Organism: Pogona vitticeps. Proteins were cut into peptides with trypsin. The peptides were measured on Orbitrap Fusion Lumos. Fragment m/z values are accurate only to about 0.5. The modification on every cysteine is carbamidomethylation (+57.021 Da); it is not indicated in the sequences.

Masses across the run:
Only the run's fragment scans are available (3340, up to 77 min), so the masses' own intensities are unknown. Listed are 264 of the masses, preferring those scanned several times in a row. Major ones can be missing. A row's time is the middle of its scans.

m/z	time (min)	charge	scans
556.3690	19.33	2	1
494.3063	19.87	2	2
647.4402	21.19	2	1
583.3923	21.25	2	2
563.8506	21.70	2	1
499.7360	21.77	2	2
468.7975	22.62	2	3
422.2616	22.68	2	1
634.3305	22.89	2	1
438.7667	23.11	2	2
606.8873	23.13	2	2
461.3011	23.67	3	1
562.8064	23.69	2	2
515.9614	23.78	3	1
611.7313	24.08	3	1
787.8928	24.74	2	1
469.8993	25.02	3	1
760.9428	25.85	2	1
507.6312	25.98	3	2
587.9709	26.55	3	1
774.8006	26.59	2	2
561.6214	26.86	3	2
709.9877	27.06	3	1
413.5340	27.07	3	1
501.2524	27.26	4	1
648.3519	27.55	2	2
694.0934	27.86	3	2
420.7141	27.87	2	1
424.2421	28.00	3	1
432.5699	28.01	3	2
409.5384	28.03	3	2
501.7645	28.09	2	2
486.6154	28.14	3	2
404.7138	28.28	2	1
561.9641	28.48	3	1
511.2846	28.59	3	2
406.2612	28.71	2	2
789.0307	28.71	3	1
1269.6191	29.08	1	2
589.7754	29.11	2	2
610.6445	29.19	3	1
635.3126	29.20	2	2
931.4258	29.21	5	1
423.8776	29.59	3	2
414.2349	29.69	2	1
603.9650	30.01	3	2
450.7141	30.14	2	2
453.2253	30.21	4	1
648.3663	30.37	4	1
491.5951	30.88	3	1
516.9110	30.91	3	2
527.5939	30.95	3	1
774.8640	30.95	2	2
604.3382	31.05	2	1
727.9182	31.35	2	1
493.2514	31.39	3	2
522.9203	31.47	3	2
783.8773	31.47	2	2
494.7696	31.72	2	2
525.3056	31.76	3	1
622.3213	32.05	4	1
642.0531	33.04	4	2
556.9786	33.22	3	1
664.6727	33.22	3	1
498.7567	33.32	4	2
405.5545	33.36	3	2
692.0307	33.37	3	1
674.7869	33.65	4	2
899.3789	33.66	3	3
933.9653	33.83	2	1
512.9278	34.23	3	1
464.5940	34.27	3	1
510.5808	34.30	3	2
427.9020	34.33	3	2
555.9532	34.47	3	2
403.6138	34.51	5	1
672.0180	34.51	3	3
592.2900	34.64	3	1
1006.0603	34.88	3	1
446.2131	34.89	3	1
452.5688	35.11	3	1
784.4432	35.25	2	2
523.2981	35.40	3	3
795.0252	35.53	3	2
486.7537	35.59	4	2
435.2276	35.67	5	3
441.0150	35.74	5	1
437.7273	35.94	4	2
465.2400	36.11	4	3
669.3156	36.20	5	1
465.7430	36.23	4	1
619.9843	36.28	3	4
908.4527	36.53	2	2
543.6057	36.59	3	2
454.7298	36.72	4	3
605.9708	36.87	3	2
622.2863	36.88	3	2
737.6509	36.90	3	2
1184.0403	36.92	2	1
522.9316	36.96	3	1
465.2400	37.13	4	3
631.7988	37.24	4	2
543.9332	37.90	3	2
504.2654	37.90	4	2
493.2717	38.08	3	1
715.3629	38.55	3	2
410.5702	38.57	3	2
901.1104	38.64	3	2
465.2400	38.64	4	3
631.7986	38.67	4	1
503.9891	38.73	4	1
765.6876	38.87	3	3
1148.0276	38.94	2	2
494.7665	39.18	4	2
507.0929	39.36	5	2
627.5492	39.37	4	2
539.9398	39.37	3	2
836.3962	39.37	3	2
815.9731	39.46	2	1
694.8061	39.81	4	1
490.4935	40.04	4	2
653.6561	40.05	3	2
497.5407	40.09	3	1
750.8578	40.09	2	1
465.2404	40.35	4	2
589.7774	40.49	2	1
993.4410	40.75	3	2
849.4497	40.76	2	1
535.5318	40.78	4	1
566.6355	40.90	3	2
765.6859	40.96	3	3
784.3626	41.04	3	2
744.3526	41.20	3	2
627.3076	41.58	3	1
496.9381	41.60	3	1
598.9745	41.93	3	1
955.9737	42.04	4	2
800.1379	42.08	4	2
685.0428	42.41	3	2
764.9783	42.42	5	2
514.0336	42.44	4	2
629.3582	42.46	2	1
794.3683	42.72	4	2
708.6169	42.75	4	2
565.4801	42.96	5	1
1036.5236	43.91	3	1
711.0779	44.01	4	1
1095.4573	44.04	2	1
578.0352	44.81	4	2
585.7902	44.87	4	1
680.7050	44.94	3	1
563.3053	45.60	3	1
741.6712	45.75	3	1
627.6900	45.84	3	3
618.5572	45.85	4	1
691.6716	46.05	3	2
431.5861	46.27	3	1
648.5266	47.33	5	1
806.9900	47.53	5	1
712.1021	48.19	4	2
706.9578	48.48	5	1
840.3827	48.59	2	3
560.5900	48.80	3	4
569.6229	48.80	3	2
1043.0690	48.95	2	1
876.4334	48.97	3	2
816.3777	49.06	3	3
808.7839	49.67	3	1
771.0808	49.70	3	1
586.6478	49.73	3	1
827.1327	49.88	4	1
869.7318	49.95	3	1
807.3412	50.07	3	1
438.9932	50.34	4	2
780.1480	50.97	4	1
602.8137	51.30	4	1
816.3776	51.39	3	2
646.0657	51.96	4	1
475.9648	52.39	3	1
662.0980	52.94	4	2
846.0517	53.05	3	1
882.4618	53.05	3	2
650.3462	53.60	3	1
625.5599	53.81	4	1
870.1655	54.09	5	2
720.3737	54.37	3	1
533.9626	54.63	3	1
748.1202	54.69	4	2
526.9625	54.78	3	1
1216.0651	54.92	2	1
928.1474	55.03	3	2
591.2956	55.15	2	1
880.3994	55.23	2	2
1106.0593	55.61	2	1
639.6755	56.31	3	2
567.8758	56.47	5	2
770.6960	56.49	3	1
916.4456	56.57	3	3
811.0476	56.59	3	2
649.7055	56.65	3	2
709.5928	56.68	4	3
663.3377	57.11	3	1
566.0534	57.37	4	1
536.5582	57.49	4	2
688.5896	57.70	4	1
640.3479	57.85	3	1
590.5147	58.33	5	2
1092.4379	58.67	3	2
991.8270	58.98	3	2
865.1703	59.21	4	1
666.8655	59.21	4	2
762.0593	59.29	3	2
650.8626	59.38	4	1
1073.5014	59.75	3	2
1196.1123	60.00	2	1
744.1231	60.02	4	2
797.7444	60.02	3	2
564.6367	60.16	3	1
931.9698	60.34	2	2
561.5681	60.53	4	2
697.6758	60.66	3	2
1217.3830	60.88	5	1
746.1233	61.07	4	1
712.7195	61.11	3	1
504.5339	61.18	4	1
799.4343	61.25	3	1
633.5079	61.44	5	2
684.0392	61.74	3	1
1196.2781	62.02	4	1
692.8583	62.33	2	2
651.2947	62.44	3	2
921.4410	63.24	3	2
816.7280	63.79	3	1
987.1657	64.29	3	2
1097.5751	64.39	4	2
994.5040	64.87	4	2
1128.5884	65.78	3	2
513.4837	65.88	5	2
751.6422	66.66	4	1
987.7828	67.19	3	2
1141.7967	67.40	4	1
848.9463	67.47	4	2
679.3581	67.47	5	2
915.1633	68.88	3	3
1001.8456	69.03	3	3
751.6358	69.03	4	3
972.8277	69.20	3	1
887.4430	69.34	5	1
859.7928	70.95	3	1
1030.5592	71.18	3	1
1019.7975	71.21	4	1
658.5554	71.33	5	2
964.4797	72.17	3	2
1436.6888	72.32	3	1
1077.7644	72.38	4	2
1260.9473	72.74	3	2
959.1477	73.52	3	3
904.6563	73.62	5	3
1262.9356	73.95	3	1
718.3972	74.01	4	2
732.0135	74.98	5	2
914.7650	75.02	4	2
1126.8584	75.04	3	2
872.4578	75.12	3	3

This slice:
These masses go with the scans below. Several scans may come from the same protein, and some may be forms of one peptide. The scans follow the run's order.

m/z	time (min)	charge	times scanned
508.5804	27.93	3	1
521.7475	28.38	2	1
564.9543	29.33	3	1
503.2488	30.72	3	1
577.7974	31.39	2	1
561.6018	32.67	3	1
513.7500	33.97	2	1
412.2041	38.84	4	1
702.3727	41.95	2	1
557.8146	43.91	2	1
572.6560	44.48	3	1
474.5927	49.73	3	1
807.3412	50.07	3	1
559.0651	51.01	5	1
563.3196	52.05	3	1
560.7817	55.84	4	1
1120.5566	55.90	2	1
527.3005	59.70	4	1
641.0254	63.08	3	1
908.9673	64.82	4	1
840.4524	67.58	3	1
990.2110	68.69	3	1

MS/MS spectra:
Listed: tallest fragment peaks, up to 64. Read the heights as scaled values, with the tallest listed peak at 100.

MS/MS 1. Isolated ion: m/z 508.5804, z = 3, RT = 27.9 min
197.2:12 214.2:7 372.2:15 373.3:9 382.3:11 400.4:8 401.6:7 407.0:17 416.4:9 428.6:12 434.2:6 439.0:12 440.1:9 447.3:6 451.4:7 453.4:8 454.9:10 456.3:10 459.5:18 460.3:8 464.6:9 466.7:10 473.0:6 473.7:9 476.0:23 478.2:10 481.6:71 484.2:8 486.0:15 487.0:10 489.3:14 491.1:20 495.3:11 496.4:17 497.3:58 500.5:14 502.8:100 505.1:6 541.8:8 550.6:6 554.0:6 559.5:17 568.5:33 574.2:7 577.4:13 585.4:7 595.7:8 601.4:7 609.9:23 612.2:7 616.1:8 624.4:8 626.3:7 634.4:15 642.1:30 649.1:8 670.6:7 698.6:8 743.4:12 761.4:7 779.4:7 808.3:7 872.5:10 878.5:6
Assignment: QIM[Oxidation]EQDEHPRPK (99%)
Protein: 3-ketoacyl-CoA thiolase, mitochondrial (ACAA2, A0A6J0VCB2)
Peaks accounted for: 400.4: y3; 497.3: y4; 634.4: y5; 878.5: y7; 568.5: y9++; 642.1: y10++; 698.6: y11++; 761.4: b6; 214.2: a2; 372.2: b3-NH3 or b6-H2O++; 382.3: y6++ or y3-H2O; 502.8: parent-H2O+++

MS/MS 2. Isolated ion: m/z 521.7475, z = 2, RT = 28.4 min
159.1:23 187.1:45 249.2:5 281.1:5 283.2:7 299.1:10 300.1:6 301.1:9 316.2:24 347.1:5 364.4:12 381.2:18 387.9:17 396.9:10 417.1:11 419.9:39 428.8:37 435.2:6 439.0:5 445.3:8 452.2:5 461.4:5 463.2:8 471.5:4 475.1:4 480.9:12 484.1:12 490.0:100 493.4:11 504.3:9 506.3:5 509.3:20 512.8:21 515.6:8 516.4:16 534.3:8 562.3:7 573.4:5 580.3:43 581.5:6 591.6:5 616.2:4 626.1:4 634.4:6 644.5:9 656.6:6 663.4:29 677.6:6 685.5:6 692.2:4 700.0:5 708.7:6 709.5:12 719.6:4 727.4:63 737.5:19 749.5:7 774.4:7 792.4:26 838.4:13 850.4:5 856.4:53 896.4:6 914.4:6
Assignment: GEEFAKSM[Oxidation]K (99%)
Protein: Malate dehydrogenase (MDH2, A0ABM5EMH6)
Peaks accounted for: 381.2: y3; 509.3: y4; 580.3: y5; 727.4: y6; 364.4: y6++; 856.4: y7; 428.8: y7++; 493.4: y8++; 187.1: b2; 316.2: b3; 463.2: b4; 534.3: b5; 749.5: b7; 896.4: b8; 562.3: y5-H2O; 709.5: y6-H2O; 838.4: y7-H2O; 419.9: y7-H2O++; 299.1: b3-NH3; 159.1: a2; 435.2: a4; 512.8: parent-H2O++; 581.5: y5 13C

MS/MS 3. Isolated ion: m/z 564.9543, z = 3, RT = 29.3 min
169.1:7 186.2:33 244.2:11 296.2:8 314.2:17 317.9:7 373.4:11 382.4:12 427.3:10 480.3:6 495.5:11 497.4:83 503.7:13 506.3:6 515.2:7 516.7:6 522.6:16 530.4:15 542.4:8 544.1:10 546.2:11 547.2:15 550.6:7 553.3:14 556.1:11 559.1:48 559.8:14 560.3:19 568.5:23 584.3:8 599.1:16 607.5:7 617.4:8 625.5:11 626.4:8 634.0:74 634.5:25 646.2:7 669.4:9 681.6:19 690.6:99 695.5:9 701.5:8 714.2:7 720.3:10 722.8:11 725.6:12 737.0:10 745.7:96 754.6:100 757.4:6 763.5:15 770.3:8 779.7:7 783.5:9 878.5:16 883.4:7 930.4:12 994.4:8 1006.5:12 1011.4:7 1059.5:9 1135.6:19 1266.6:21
Against scan 1, this peptide measures about 169.12 Da heavier. Recurring here: scan 1's y4, y5, y7 and y9++. Shifted by that mass: that scan's b6 to 930.4 (b8 here).
Assignment: GKQIMEQDEHPRPK (99%)
Protein: 3-ketoacyl-CoA thiolase, mitochondrial (ACAA2, A0A6J0VCB2)
Peaks accounted for: 244.2: y2; 497.4: y4; 634.5: y5; 317.9: y5++; 763.5: y6; 878.5: y7; 1006.5: y8; 1135.6: y9; 568.5: y9++; 1266.6: y10; 634.0: y10++; 690.6: y11++; 754.6: y12++; 546.2: y13+++; 186.2: b2; 314.2: b3; 427.3: b4; 930.4: b8; 1059.5: b9; 530.4: b9++; 599.1: b10++; 725.6: b12++; 480.3: y4-NH3; 617.4: y5-NH3; 681.6: y11-H2O++; 169.1: b2-NH3; 296.2: b3-H2O; 669.4: b6-H2O; 503.7: y8++ or y12+++; 559.1: parent-H2O+++

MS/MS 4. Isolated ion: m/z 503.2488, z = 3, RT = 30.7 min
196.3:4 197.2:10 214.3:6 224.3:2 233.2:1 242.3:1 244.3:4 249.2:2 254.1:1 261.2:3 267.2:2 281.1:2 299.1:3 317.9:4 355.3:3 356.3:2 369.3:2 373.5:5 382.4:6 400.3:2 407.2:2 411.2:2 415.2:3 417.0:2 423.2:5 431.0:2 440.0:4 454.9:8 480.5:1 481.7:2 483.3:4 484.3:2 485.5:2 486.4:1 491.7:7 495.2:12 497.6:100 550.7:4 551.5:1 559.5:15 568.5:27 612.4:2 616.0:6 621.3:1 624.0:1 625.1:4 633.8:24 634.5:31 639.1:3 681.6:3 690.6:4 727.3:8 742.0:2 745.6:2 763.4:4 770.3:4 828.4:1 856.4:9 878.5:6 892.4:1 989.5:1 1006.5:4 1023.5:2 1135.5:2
Relative to scan 1, the neutral mass is about 15.99 Da lighter. The peaks in common include scan 1's y5, y7 and y9++. Shifted by that mass, divided by the ion's charge: that scan's y10++ to 633.8, y11++ to 690.6.
Assignment: QIMEQDEHPRPK (99%)
Protein: 3-ketoacyl-CoA thiolase, mitochondrial (ACAA2, A0A6J0VCB2)
Peaks accounted for: 244.3: y2; 634.5: y5; 317.9: y5++; 763.4: y6; 878.5: y7; 440.0: y7++; 1006.5: y8; 568.5: y9++; 633.8: y10++; 690.6: y11++; 559.5: y9-H2O++; 224.3: b2-H2O; 355.3: b3-H2O; 727.3: b6-H2O; 856.4: b7-H2O; 214.3: a2; 495.2: y8-H2O++ or y8-NH3++; 497.6: parent-H2O+++

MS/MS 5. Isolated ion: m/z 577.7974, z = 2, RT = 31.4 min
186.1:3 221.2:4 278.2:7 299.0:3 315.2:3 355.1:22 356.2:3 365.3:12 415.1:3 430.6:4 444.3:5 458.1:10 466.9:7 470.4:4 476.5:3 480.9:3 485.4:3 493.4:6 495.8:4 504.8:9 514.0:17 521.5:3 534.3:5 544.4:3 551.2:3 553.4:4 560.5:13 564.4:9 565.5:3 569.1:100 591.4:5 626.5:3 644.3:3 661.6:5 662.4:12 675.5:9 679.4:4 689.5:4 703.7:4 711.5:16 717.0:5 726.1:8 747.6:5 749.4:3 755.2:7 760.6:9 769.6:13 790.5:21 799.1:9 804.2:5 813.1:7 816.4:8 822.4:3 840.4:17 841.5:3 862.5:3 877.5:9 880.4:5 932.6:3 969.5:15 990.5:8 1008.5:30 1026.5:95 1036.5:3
Assignment: KGEEFAKSMK (99%)
Protein: Malate dehydrogenase (MDH2, A0ABM5EMH6)
Peaks accounted for: 278.2: y2; 365.3: y3; 493.4: y4; 564.4: y5; 711.5: y6; 840.4: y7; 969.5: y8; 485.4: y8++; 1026.5: y9; 514.0: y9++; 186.1: b2; 315.2: b3; 444.3: b4; 591.4: b5; 662.4: b6; 790.5: b7; 877.5: b8; 1008.5: b9; 822.4: y7-H2O; 644.3: b6-H2O; 990.5: b9-H2O; 504.8: b9++ or y9-H2O++; 569.1: parent-H2O++; 565.5: y5 13C; 841.5: y7 13C

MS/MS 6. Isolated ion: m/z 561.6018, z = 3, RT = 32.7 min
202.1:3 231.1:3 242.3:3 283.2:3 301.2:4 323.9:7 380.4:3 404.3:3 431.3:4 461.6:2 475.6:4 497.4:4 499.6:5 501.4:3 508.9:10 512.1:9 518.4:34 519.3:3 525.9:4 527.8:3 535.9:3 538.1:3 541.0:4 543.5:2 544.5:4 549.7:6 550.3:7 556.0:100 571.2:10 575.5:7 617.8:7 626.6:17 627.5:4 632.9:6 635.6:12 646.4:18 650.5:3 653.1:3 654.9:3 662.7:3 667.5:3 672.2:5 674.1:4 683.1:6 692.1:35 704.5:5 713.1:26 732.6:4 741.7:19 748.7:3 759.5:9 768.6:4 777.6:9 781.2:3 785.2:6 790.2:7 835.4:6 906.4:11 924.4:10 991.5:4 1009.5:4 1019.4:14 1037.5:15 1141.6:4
Assignment: EECDRYALKSQQR (99%)
Protein: 3-ketoacyl-CoA thiolase, mitochondrial (ACAA2, A0A6J0VCB2)
Peaks accounted for: 431.3: y3; 518.4: y4; 646.4: y5; 759.5: y6; 380.4: y6++; 497.4: y8++; 575.5: y9++; 632.9: y10++; 713.1: y11++; 777.6: y12++; 924.4: b7; 1037.5: b8; 626.6: b10++; 835.4: b6-H2O; 906.4: b7-H2O; 1019.4: b8-H2O; 231.1: a2; 556.0: parent-H2O+++

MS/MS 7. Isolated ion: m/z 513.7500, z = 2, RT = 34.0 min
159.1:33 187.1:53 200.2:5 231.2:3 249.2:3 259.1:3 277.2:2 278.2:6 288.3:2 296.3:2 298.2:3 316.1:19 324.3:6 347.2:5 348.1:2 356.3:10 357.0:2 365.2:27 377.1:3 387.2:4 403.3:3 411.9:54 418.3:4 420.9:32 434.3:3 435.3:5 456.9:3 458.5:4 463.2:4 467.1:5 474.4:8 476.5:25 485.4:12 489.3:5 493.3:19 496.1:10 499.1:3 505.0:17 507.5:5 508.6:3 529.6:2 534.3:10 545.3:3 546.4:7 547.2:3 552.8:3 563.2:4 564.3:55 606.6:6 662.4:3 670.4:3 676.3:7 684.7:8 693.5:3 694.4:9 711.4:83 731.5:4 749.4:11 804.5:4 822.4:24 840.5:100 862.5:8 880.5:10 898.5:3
Compared with scan 2, this peptide measures about 15.99 Da lighter. Recurring here: that scan's b2, b3, b4, b5 and b7. Moved by the same mass: scan 2's b8 to 880.5, y3 to 365.2, y4 to 493.3, y5 to 564.3, y6 to 711.4.
Assignment: GEEFAKSMK (99%)
Protein: Malate dehydrogenase (MDH2, A0ABM5EMH6)
Peaks accounted for: 278.2: y2; 365.2: y3; 493.3: y4; 564.3: y5; 711.4: y6; 356.3: y6++; 840.5: y7; 420.9: y7++; 485.4: y8++; 187.1: b2; 316.1: b3; 463.2: b4; 534.3: b5; 662.4: b6; 749.4: b7; 880.5: b8; 546.4: y5-H2O; 693.5: y6-H2O; 694.4: y6-NH3; 822.4: y7-H2O; 411.9: y7-H2O++; 298.2: b3-H2O; 731.5: b7-H2O; 862.5: b8-H2O; 159.1: a2; 505.0: parent-H2O++; 547.2: y5-H2O 13C

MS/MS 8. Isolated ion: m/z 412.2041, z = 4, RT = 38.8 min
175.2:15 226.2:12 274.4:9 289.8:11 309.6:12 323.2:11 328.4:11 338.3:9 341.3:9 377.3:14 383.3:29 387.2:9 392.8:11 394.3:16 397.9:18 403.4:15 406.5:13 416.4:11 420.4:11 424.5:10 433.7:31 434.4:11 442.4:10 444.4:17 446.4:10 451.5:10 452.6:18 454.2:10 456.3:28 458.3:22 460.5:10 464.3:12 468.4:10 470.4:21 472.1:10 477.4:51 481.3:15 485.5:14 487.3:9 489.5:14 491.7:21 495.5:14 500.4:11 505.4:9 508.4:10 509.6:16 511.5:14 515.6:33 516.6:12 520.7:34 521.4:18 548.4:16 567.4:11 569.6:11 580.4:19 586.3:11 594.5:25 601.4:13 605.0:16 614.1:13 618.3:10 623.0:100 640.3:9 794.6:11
Assignment: TGDKGFSSTFTGERR (99%)
Protein: Corrinoid adenosyltransferase MMAB (MMAB, A0A6J0UBW0)
Peaks accounted for: 175.2: y1; 618.3: y5; 433.7: y7++; 477.4: y8++; 520.7: y9++; 594.5: y10++; 623.0: y11++; 515.6: y14+++

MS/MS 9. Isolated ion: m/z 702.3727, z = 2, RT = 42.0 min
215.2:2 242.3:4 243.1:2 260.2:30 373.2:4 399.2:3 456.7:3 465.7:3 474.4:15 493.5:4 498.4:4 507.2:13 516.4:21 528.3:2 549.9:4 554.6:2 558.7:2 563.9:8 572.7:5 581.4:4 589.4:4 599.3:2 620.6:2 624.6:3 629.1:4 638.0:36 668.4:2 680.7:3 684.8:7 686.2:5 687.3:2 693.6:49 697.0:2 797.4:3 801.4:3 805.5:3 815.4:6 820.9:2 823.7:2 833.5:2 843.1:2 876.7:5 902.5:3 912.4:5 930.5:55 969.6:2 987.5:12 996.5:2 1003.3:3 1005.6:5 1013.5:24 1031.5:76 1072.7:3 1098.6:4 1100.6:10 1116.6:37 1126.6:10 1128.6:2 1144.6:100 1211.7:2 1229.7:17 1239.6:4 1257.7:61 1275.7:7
Assignment: ELREASEDTILK (99%)
Protein: ATP synthase F(0) complex subunit e, mitochondrial (ATP5ME, A0A6J0SB83)
Peaks accounted for: 260.2: y2; 373.2: y3; 474.4: y4; 589.4: y5; 805.5: y7; 1005.6: y9; 638.0: y11++; 399.2: b3; 528.3: b4; 599.3: b5; 815.4: b7; 930.5: b8; 1031.5: b9; 516.4: b9++; 1144.6: b10; 1257.7: b11; 242.3: y2-H2O; 987.5: y9-H2O; 668.4: b6-H2O; 797.4: b7-H2O; 912.4: b8-H2O; 1013.5: b9-H2O; 507.2: b9-H2O++; 1126.6: b10-H2O; 563.9: b10-H2O++; 1239.6: b11-H2O; 215.2: a2; 902.5: a8; 1116.6: a10; 1229.7: a11; 693.6: parent-H2O++

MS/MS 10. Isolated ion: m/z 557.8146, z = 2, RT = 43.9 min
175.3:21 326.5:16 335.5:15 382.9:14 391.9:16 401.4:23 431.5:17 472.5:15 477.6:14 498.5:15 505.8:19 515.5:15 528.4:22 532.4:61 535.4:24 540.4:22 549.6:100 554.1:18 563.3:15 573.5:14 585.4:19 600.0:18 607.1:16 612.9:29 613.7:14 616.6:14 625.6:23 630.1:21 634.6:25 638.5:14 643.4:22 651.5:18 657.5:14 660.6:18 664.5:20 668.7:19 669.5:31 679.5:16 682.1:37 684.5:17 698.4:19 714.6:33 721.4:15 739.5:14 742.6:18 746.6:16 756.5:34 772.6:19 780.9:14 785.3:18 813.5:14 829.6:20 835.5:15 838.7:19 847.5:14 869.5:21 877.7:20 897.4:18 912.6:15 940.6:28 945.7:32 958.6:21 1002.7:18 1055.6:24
Assignment: REDELILAR (99%)
Protein: Complement C3 (C3, A0ABM5FQH8)
Peaks accounted for: 175.3: y1; 472.5: y4; 585.4: y5; 714.6: y6; 829.6: y7; 958.6: y8; 643.4: b5; 756.5: b6; 869.5: b7; 940.6: b8

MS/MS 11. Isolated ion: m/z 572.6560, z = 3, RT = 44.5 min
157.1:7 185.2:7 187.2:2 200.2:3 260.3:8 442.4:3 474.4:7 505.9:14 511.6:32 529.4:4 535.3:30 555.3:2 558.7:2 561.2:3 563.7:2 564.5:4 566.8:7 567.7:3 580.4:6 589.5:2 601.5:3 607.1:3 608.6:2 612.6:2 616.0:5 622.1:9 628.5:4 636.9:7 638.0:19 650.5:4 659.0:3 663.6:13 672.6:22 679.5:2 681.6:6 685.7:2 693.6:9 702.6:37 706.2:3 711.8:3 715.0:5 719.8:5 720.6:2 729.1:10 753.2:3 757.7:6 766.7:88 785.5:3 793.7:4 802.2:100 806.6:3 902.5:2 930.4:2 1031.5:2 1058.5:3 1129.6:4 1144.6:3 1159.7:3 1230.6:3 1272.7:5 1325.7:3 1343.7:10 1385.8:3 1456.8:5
Relative to scan 9, the neutral mass is about 312.22 Da heavier. Recurring here: scan 9's y2, y4, y5 and y11++. Moved by the same mass, divided by the ion's charge: scan 9's b9 to 1343.7 (b12 here), b9++ to 672.6 (b12++ here), b10 to 1456.8 (b13 here).
Assignment: IAKELREASEDTILK (99%)
Protein: ATP synthase F(0) complex subunit e, mitochondrial (ATP5ME, A0A6J0SB83)
Peaks accounted for: 260.3: y2; 187.2: y3++; 474.4: y4; 589.5: y5; 638.0: y11++; 702.6: y12++; 766.7: y13++; 511.6: y13+++; 802.2: y14++; 535.3: y14+++; 185.2: b2; 442.4: b4; 564.5: b10++; 622.1: b11++; 1343.7: b12; 672.6: b12++; 1456.8: b13; 729.1: b13++; 785.5: b14++; 1385.8: y12-H2O; 1325.7: b12-H2O; 663.6: b12-H2O++; 693.6: y12-H2O++ or b6-H2O

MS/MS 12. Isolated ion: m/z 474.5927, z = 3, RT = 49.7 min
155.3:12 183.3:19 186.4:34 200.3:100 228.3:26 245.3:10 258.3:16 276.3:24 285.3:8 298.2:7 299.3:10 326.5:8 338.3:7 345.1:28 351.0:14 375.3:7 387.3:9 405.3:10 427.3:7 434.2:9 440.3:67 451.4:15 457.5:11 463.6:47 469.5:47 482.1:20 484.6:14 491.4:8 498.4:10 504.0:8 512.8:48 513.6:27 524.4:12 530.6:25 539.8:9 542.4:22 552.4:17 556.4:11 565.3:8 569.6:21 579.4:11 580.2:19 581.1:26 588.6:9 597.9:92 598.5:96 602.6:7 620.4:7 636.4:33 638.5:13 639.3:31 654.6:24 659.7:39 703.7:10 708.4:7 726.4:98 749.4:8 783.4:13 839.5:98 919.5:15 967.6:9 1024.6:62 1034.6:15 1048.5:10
Assignment: NLGIGKISSFEEK (99%)
Protein: Malate dehydrogenase (MDH2, A0ABM5EMH6)
Peaks accounted for: 276.3: y2; 405.3: y3; 552.4: y4; 639.3: y5; 726.4: y6; 839.5: y7; 967.6: y8; 484.6: y8++; 1024.6: y9; 512.8: y9++; 569.6: y10++; 597.9: y11++; 654.6: y12++; 228.3: b2; 285.3: b3; 783.4: b8; 638.5: b12++; 387.3: y3-H2O; 708.4: y6-H2O; 504.0: y9-H2O++; 200.3: a2

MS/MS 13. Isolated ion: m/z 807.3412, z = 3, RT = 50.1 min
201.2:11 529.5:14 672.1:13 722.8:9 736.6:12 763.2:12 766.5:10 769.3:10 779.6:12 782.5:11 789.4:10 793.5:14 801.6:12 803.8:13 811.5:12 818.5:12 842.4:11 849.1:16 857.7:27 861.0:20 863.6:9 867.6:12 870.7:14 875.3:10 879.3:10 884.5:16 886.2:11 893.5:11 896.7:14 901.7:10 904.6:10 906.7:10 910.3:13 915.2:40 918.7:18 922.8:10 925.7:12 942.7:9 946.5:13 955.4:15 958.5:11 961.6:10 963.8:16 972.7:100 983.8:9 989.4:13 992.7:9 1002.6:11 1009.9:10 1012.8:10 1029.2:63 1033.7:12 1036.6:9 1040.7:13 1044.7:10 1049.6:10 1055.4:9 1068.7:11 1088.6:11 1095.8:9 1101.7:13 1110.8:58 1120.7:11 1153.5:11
Assignment: AEYIDDQNECRAAFLECCR (99%)
Protein: Complement C3 (C3, A0ABM5FQH8)
Peaks accounted for: 884.5: y6; 955.4: y7; 672.1: y10++; 736.6: y11++; 793.5: y12++; 529.5: y12+++; 857.7: y13++; 915.2: y14++; 972.7: y15++; 1029.2: y16++; 1110.8: y17++; 201.2: b2; 842.4: b14++; 801.6: parent-H2O+++

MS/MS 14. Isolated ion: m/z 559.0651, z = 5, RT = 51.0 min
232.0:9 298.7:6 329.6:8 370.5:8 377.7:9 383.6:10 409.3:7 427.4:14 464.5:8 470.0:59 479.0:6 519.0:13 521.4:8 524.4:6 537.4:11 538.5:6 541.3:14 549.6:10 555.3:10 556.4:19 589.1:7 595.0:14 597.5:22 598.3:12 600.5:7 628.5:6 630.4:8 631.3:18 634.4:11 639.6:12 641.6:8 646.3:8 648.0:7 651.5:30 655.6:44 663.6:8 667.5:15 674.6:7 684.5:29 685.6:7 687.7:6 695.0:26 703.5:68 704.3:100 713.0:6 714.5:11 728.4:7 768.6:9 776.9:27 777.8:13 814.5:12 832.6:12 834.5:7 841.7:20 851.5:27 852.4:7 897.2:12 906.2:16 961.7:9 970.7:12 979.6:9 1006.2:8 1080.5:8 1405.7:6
Assignment: YKMNFPAEEEFPDLTKHNNHMAK (99%)
Protein: Creatine kinase M-type (CKM, A0A6J0T6F6)
Peaks accounted for: 600.5: y5; 714.5: y6; 851.5: y7; 979.6: y8; 1080.5: y9; 597.5: y10++; 1405.7: y12; 703.5: y12++; 776.9: y13++; 841.7: y14++; 906.2: y15++; 970.7: y16++; 1006.2: y17++; 537.4: b4; 684.5: b5; 832.6: y14-H2O++; 897.2: y15-H2O++; 685.6: b5 13C

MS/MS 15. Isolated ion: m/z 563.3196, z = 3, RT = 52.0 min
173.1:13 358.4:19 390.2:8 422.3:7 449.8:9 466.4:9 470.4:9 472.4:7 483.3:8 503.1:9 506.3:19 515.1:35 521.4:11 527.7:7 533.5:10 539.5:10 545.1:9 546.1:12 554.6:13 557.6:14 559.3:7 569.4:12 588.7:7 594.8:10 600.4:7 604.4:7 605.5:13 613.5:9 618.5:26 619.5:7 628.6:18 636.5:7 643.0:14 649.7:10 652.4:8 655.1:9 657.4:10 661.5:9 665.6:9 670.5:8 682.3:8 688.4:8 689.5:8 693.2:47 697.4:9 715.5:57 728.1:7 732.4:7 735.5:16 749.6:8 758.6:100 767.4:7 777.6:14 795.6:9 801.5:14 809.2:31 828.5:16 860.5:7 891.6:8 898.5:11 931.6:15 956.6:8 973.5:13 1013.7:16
Assignment: ATMEELGKLPPVFKK (99%)
Protein: 3-ketoacyl-CoA thiolase, mitochondrial (ACAA2, A0A6J0VCB2)
Peaks accounted for: 422.3: y3; 521.4: y4; 618.5: y5; 715.5: y6; 828.5: y7; 956.6: y8; 1013.7: y9; 628.6: y11++; 693.2: y12++; 758.6: y13++; 809.2: y14++; 173.1: b2; 732.4: b7; 860.5: b8; 973.5: b9; 515.1: b14+++; 600.4: y5-H2O; 749.6: y13-H2O++; 657.4: b6-H2O; 557.6: parent-H2O+++

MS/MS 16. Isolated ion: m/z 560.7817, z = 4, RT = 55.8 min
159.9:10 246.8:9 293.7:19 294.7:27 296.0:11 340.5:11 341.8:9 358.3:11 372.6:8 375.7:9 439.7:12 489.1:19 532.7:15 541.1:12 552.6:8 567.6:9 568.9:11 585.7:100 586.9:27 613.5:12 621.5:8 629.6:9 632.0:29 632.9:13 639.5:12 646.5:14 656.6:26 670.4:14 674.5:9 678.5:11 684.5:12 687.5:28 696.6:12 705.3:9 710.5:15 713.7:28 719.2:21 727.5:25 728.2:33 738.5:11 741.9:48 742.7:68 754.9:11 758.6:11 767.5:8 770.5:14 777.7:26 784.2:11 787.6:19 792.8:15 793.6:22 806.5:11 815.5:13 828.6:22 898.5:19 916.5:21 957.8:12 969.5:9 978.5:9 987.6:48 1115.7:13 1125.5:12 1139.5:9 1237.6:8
Assignment: WKAGDEAGYFKAEMAPIEVK (99%)
Protein: 3-ketoacyl-CoA thiolase, mitochondrial (ACAA2, A0A6J0VCB2)
Peaks accounted for: 585.7: y5; 656.6: y6; 787.6: y7; 916.5: y8; 987.6: y9; 1115.7: y10; 632.0: y11++; 713.7: y12++; 741.9: y13++; 777.7: y14++; 687.5: b6; 758.6: b7; 815.5: b8; 978.5: b9; 1125.5: b10; 727.5: b13++; 828.6: b15++; 639.5: y6-NH3; 770.5: y7-NH3; 670.4: b6-NH3; 784.2: b14-H2O++; 358.3: a3 or y3-NH3

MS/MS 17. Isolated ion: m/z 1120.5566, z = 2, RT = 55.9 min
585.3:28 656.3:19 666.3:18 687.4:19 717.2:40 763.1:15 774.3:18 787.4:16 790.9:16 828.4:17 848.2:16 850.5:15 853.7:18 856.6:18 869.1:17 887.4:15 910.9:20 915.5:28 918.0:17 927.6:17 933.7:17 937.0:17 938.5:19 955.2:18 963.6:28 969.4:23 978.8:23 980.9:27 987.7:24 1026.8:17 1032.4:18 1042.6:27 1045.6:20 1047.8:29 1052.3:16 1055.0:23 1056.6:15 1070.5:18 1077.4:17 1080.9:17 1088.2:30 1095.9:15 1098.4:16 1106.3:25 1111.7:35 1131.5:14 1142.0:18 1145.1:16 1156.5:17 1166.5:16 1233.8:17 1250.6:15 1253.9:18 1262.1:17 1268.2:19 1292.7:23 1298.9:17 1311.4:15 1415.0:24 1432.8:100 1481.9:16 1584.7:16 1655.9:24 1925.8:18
The same neutral mass as scan 16, in a different charge state and at about the same time. The peaks in common include that scan's b6, y5, y6 and y9.
Assignment: WKAGDEAGYFKAEMAPIEVK (99%)
Protein: 3-ketoacyl-CoA thiolase, mitochondrial (ACAA2, A0A6J0VCB2)
Peaks accounted for: 585.3: y5; 656.3: y6; 987.7: y9; 1925.8: y18; 963.6: y18++; 687.4: b6; 1584.7: b14; 1655.9: b15; 933.7: b17++; 1047.8: b19++; 787.4: y7 or a8; 1111.7: parent-H2O++

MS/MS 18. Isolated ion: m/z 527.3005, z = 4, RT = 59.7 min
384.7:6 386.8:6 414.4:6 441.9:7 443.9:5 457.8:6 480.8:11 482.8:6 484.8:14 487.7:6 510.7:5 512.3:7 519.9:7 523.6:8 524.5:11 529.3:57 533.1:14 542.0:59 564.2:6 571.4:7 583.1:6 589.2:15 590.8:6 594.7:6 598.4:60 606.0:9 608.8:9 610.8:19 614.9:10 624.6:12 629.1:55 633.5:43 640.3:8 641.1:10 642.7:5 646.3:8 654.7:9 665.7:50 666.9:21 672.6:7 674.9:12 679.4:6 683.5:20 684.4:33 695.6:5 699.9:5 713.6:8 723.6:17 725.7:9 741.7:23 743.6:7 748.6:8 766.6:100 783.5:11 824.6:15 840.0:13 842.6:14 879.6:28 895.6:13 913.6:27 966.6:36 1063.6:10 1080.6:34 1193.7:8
Assignment: AVEKLSITALNSLTGEFKGK (99%)
Protein: Creatine kinase M-type (CKM, A0A6J0T6F6)
Peaks accounted for: 665.7: y6; 766.6: y7; 879.6: y8; 966.6: y9; 1080.6: y10; 1193.7: y11; 683.5: y13++; 783.5: y15++; 840.0: y16++; 646.3: y18+++; 679.4: y19+++; 741.7: b7; 842.6: b8; 913.6: b9; 748.6: y7-H2O; 723.6: b7-H2O; 824.6: b8-H2O

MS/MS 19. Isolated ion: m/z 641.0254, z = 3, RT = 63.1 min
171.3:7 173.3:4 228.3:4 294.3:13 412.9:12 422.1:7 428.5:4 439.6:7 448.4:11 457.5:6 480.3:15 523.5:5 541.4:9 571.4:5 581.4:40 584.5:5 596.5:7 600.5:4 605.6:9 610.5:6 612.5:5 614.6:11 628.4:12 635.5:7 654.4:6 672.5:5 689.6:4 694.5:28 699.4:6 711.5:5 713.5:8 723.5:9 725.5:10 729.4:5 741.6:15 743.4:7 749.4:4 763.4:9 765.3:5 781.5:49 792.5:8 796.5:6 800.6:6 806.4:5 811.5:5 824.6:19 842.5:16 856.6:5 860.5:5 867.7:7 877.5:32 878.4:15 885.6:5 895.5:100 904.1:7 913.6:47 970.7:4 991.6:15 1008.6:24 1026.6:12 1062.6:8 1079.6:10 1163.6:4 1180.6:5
Against scan 18, the neutral mass is about 185.12 Da lighter. The peaks in common include that scan's b8 and b9. Shifted by that mass: that scan's y6 to 480.3 (y4 here), y7 to 581.4 (y5 here), y8 to 694.5 (y6 here), y9 to 781.5 (y7 here), y10 to 895.5 (y8 here).
Assignment: AVEKLSITALNSLTGEFK (99%)
Protein: Creatine kinase M-type (CKM, A0A6J0T6F6)
Peaks accounted for: 294.3: y2; 480.3: y4; 581.4: y5; 694.5: y6; 781.5: y7; 895.5: y8; 1008.6: y9; 1079.6: y10; 1180.6: y11; 811.5: y15++; 171.3: b2; 428.5: b4; 541.4: b5; 628.4: b6; 842.5: b8; 913.6: b9; 457.5: b9++; 1026.6: b10; 614.6: b12++; 763.4: y7-H2O; 877.5: y8-H2O; 991.6: y9-NH3; 1062.6: y10-NH3; 523.5: b5-H2O; 610.5: b6-H2O; 723.5: b7-H2O; 824.6: b8-H2O; 605.6: b12-H2O++; 600.5: a6; 713.5: a7; 448.4: b9-H2O++ or y8++; 878.4: y8-H2O 13C

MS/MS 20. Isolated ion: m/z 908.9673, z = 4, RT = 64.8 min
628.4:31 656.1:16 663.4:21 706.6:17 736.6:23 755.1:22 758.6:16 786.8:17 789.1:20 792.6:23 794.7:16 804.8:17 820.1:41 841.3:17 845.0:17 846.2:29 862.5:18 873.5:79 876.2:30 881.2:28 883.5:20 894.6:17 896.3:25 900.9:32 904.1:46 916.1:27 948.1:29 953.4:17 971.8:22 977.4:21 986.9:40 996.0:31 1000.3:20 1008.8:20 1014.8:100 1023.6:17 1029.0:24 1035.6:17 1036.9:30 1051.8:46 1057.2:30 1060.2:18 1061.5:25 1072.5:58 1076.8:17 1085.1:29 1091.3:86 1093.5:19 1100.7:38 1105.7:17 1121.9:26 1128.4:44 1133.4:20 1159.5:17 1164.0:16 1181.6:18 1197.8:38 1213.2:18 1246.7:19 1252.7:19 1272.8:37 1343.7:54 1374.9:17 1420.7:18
Assignment: AYQTQGGSGNYLHLAVSATELKAGDNLPINFNLR (99%)
Protein: Complement C3 (C3, A0ABM5FQH8)
Peaks accounted for: 663.4: y5; 873.5: y7; 1100.7: y9; 1272.8: y11; 1343.7: y12; 736.6: y13++; 1036.9: y19++; 1014.8: y29+++; 1091.3: y31+++; 986.9: y18++ or y8

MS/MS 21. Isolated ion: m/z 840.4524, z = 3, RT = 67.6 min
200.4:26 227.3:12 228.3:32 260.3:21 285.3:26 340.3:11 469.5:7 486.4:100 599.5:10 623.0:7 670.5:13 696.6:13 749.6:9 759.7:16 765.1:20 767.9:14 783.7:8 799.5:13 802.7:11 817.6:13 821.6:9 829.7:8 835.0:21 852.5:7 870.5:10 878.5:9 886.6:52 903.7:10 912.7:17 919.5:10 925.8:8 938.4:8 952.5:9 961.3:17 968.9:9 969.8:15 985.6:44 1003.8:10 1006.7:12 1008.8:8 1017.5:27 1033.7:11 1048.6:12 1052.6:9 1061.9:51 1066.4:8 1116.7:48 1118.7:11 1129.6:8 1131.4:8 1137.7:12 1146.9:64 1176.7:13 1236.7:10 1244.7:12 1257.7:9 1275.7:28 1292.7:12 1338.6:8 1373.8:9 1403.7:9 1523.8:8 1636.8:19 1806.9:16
Against scan 12, this peptide measures about 1097.58 Da heavier. Recurring here: scan 12's b2, b3 and b8. Shifted by that mass, divided by the ion's charge: scan 12's y2 to 1373.8 (y12 here), y9++ to 1061.9 (y19++ here), y11++ to 1146.9 (y21++ here).
Assignment: NLGIGKISSFEEKMVSEAIPELK (99%)
Protein: Malate dehydrogenase (MDH2, A0ABM5EMH6)
Peaks accounted for: 260.3: y2; 486.4: y4; 599.5: y5; 670.5: y6; 799.5: y7; 886.6: y8; 985.6: y9; 1116.7: y10; 1244.7: y11; 623.0: y11++; 1373.8: y12; 912.7: y16++; 968.9: y17++; 1061.9: y19++; 1146.9: y21++; 765.1: y21+++; 802.7: y22+++; 228.3: b2; 285.3: b3; 696.6: b7; 783.7: b8; 870.5: b9; 1275.7: b12; 1403.7: b13; 767.9: b14++; 817.6: b15++; 925.8: b17++; 961.3: b18++; 1066.4: b20++; 469.5: y4-NH3; 903.7: y16-H2O++; 1052.6: y19-H2O++; 1137.7: y21-H2O++; 1129.6: b11-NH3; 1008.8: b19-H2O++; 1017.5: b19++ or b10

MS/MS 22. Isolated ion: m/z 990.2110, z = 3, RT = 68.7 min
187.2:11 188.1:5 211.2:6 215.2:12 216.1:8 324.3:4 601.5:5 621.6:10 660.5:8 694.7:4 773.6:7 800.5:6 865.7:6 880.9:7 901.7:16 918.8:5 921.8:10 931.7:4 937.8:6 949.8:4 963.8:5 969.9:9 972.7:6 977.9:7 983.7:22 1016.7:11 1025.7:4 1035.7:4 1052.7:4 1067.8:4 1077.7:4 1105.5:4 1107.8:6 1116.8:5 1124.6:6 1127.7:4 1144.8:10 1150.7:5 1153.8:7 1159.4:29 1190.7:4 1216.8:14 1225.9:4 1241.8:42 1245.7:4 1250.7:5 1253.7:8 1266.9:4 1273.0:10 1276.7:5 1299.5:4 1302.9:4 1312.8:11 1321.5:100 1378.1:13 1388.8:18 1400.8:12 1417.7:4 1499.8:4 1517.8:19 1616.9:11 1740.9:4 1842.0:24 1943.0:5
Assignment: TIIPLISQCTPKVEFPQDQLTTLIGR (99%)
Protein: Malate dehydrogenase (MDH2, A0ABM5EMH6)
Peaks accounted for: 660.5: y6; 773.6: y7; 901.7: y8; 1016.7: y9; 1144.8: y10; 1241.8: y11; 621.6: y11++; 1388.8: y12; 1517.8: y13; 1616.9: y14; 1842.0: y16; 921.8: y16++; 1943.0: y17; 1159.4: y20++; 1273.0: y22++; 1321.5: y23++; 1378.1: y24++; 215.2: b2; 1499.8: y13-H2O; 1150.7: y20-H2O++; 1025.7: b18-H2O++; 187.2: a2

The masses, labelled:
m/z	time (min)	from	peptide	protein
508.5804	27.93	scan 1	QIM[Oxidation]EQDEHPRPK	ACAA2
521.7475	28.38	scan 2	GEEFAKSM[Oxidation]K	MDH2
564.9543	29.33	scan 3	GKQIMEQDEHPRPK	ACAA2
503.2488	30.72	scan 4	QIMEQDEHPRPK	ACAA2
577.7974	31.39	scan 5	KGEEFAKSMK	MDH2
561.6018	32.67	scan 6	EECDRYALKSQQR	ACAA2
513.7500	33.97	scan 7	GEEFAKSMK	MDH2
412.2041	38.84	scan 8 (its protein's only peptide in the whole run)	TGDKGFSSTFTGERR	MMAB (rests on one peptide)
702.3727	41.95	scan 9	ELREASEDTILK	ATP5ME
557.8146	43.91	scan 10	REDELILAR	Complement C3 (A0ABM5FQH8)
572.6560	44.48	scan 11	IAKELREASEDTILK	ATP5ME
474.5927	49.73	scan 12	NLGIGKISSFEEK	MDH2
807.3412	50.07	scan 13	AEYIDDQNECRAAFLECCR	Complement C3 (A0ABM5FQH8)
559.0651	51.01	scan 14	YKMNFPAEEEFPDLTKHNNHMAK	CKM
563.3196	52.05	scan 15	ATMEELGKLPPVFKK	ACAA2
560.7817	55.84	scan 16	WKAGDEAGYFKAEMAPIEVK	ACAA2
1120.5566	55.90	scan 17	WKAGDEAGYFKAEMAPIEVK	ACAA2
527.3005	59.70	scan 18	AVEKLSITALNSLTGEFKGK	CKM
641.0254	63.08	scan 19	AVEKLSITALNSLTGEFK	CKM
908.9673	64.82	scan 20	AYQTQGGSGNYLHLAVSATELKAGDNLPINFNLR	Complement C3 (A0ABM5FQH8)
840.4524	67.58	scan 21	NLGIGKISSFEEKMVSEAIPELK	MDH2
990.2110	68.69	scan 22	TIIPLISQCTPKVEFPQDQLTTLIGR	MDH2

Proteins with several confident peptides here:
- Scans 1, 3, 4, 6, 15, 16 and 17: 5 peptides of 3-ketoacyl-CoA thiolase, mitochondrial (ACAA2, A0A6J0VCB2). These scans cover residues 177-209 and 213-241 of its 397 residues.
- Scans 2, 5, 7, 12, 21 and 22: 5 peptides of Malate dehydrogenase (MDH2, A0ABM5EMH6). These scans cover residues 204-229, 302-324 and 329-338 of its 338 residues.
- Scans 9 and 11: 2 peptides of ATP synthase F(0) complex subunit e, mitochondrial (ATP5ME, A0A6J0SB83). These scans cover residues 71-85 of its 85 residues.
- Scans 10, 13 and 20: 3 peptides of Complement C3 (C3, A0ABM5FQH8). These scans cover residues 437-470, 703-721 and 732-740 of its 1654 residues.
- Scans 14, 18 and 19: 3 peptides of Creatine kinase M-type (CKM, A0A6J0T6F6). These scans cover residues 10-32 and 153-172 of its 381 residues.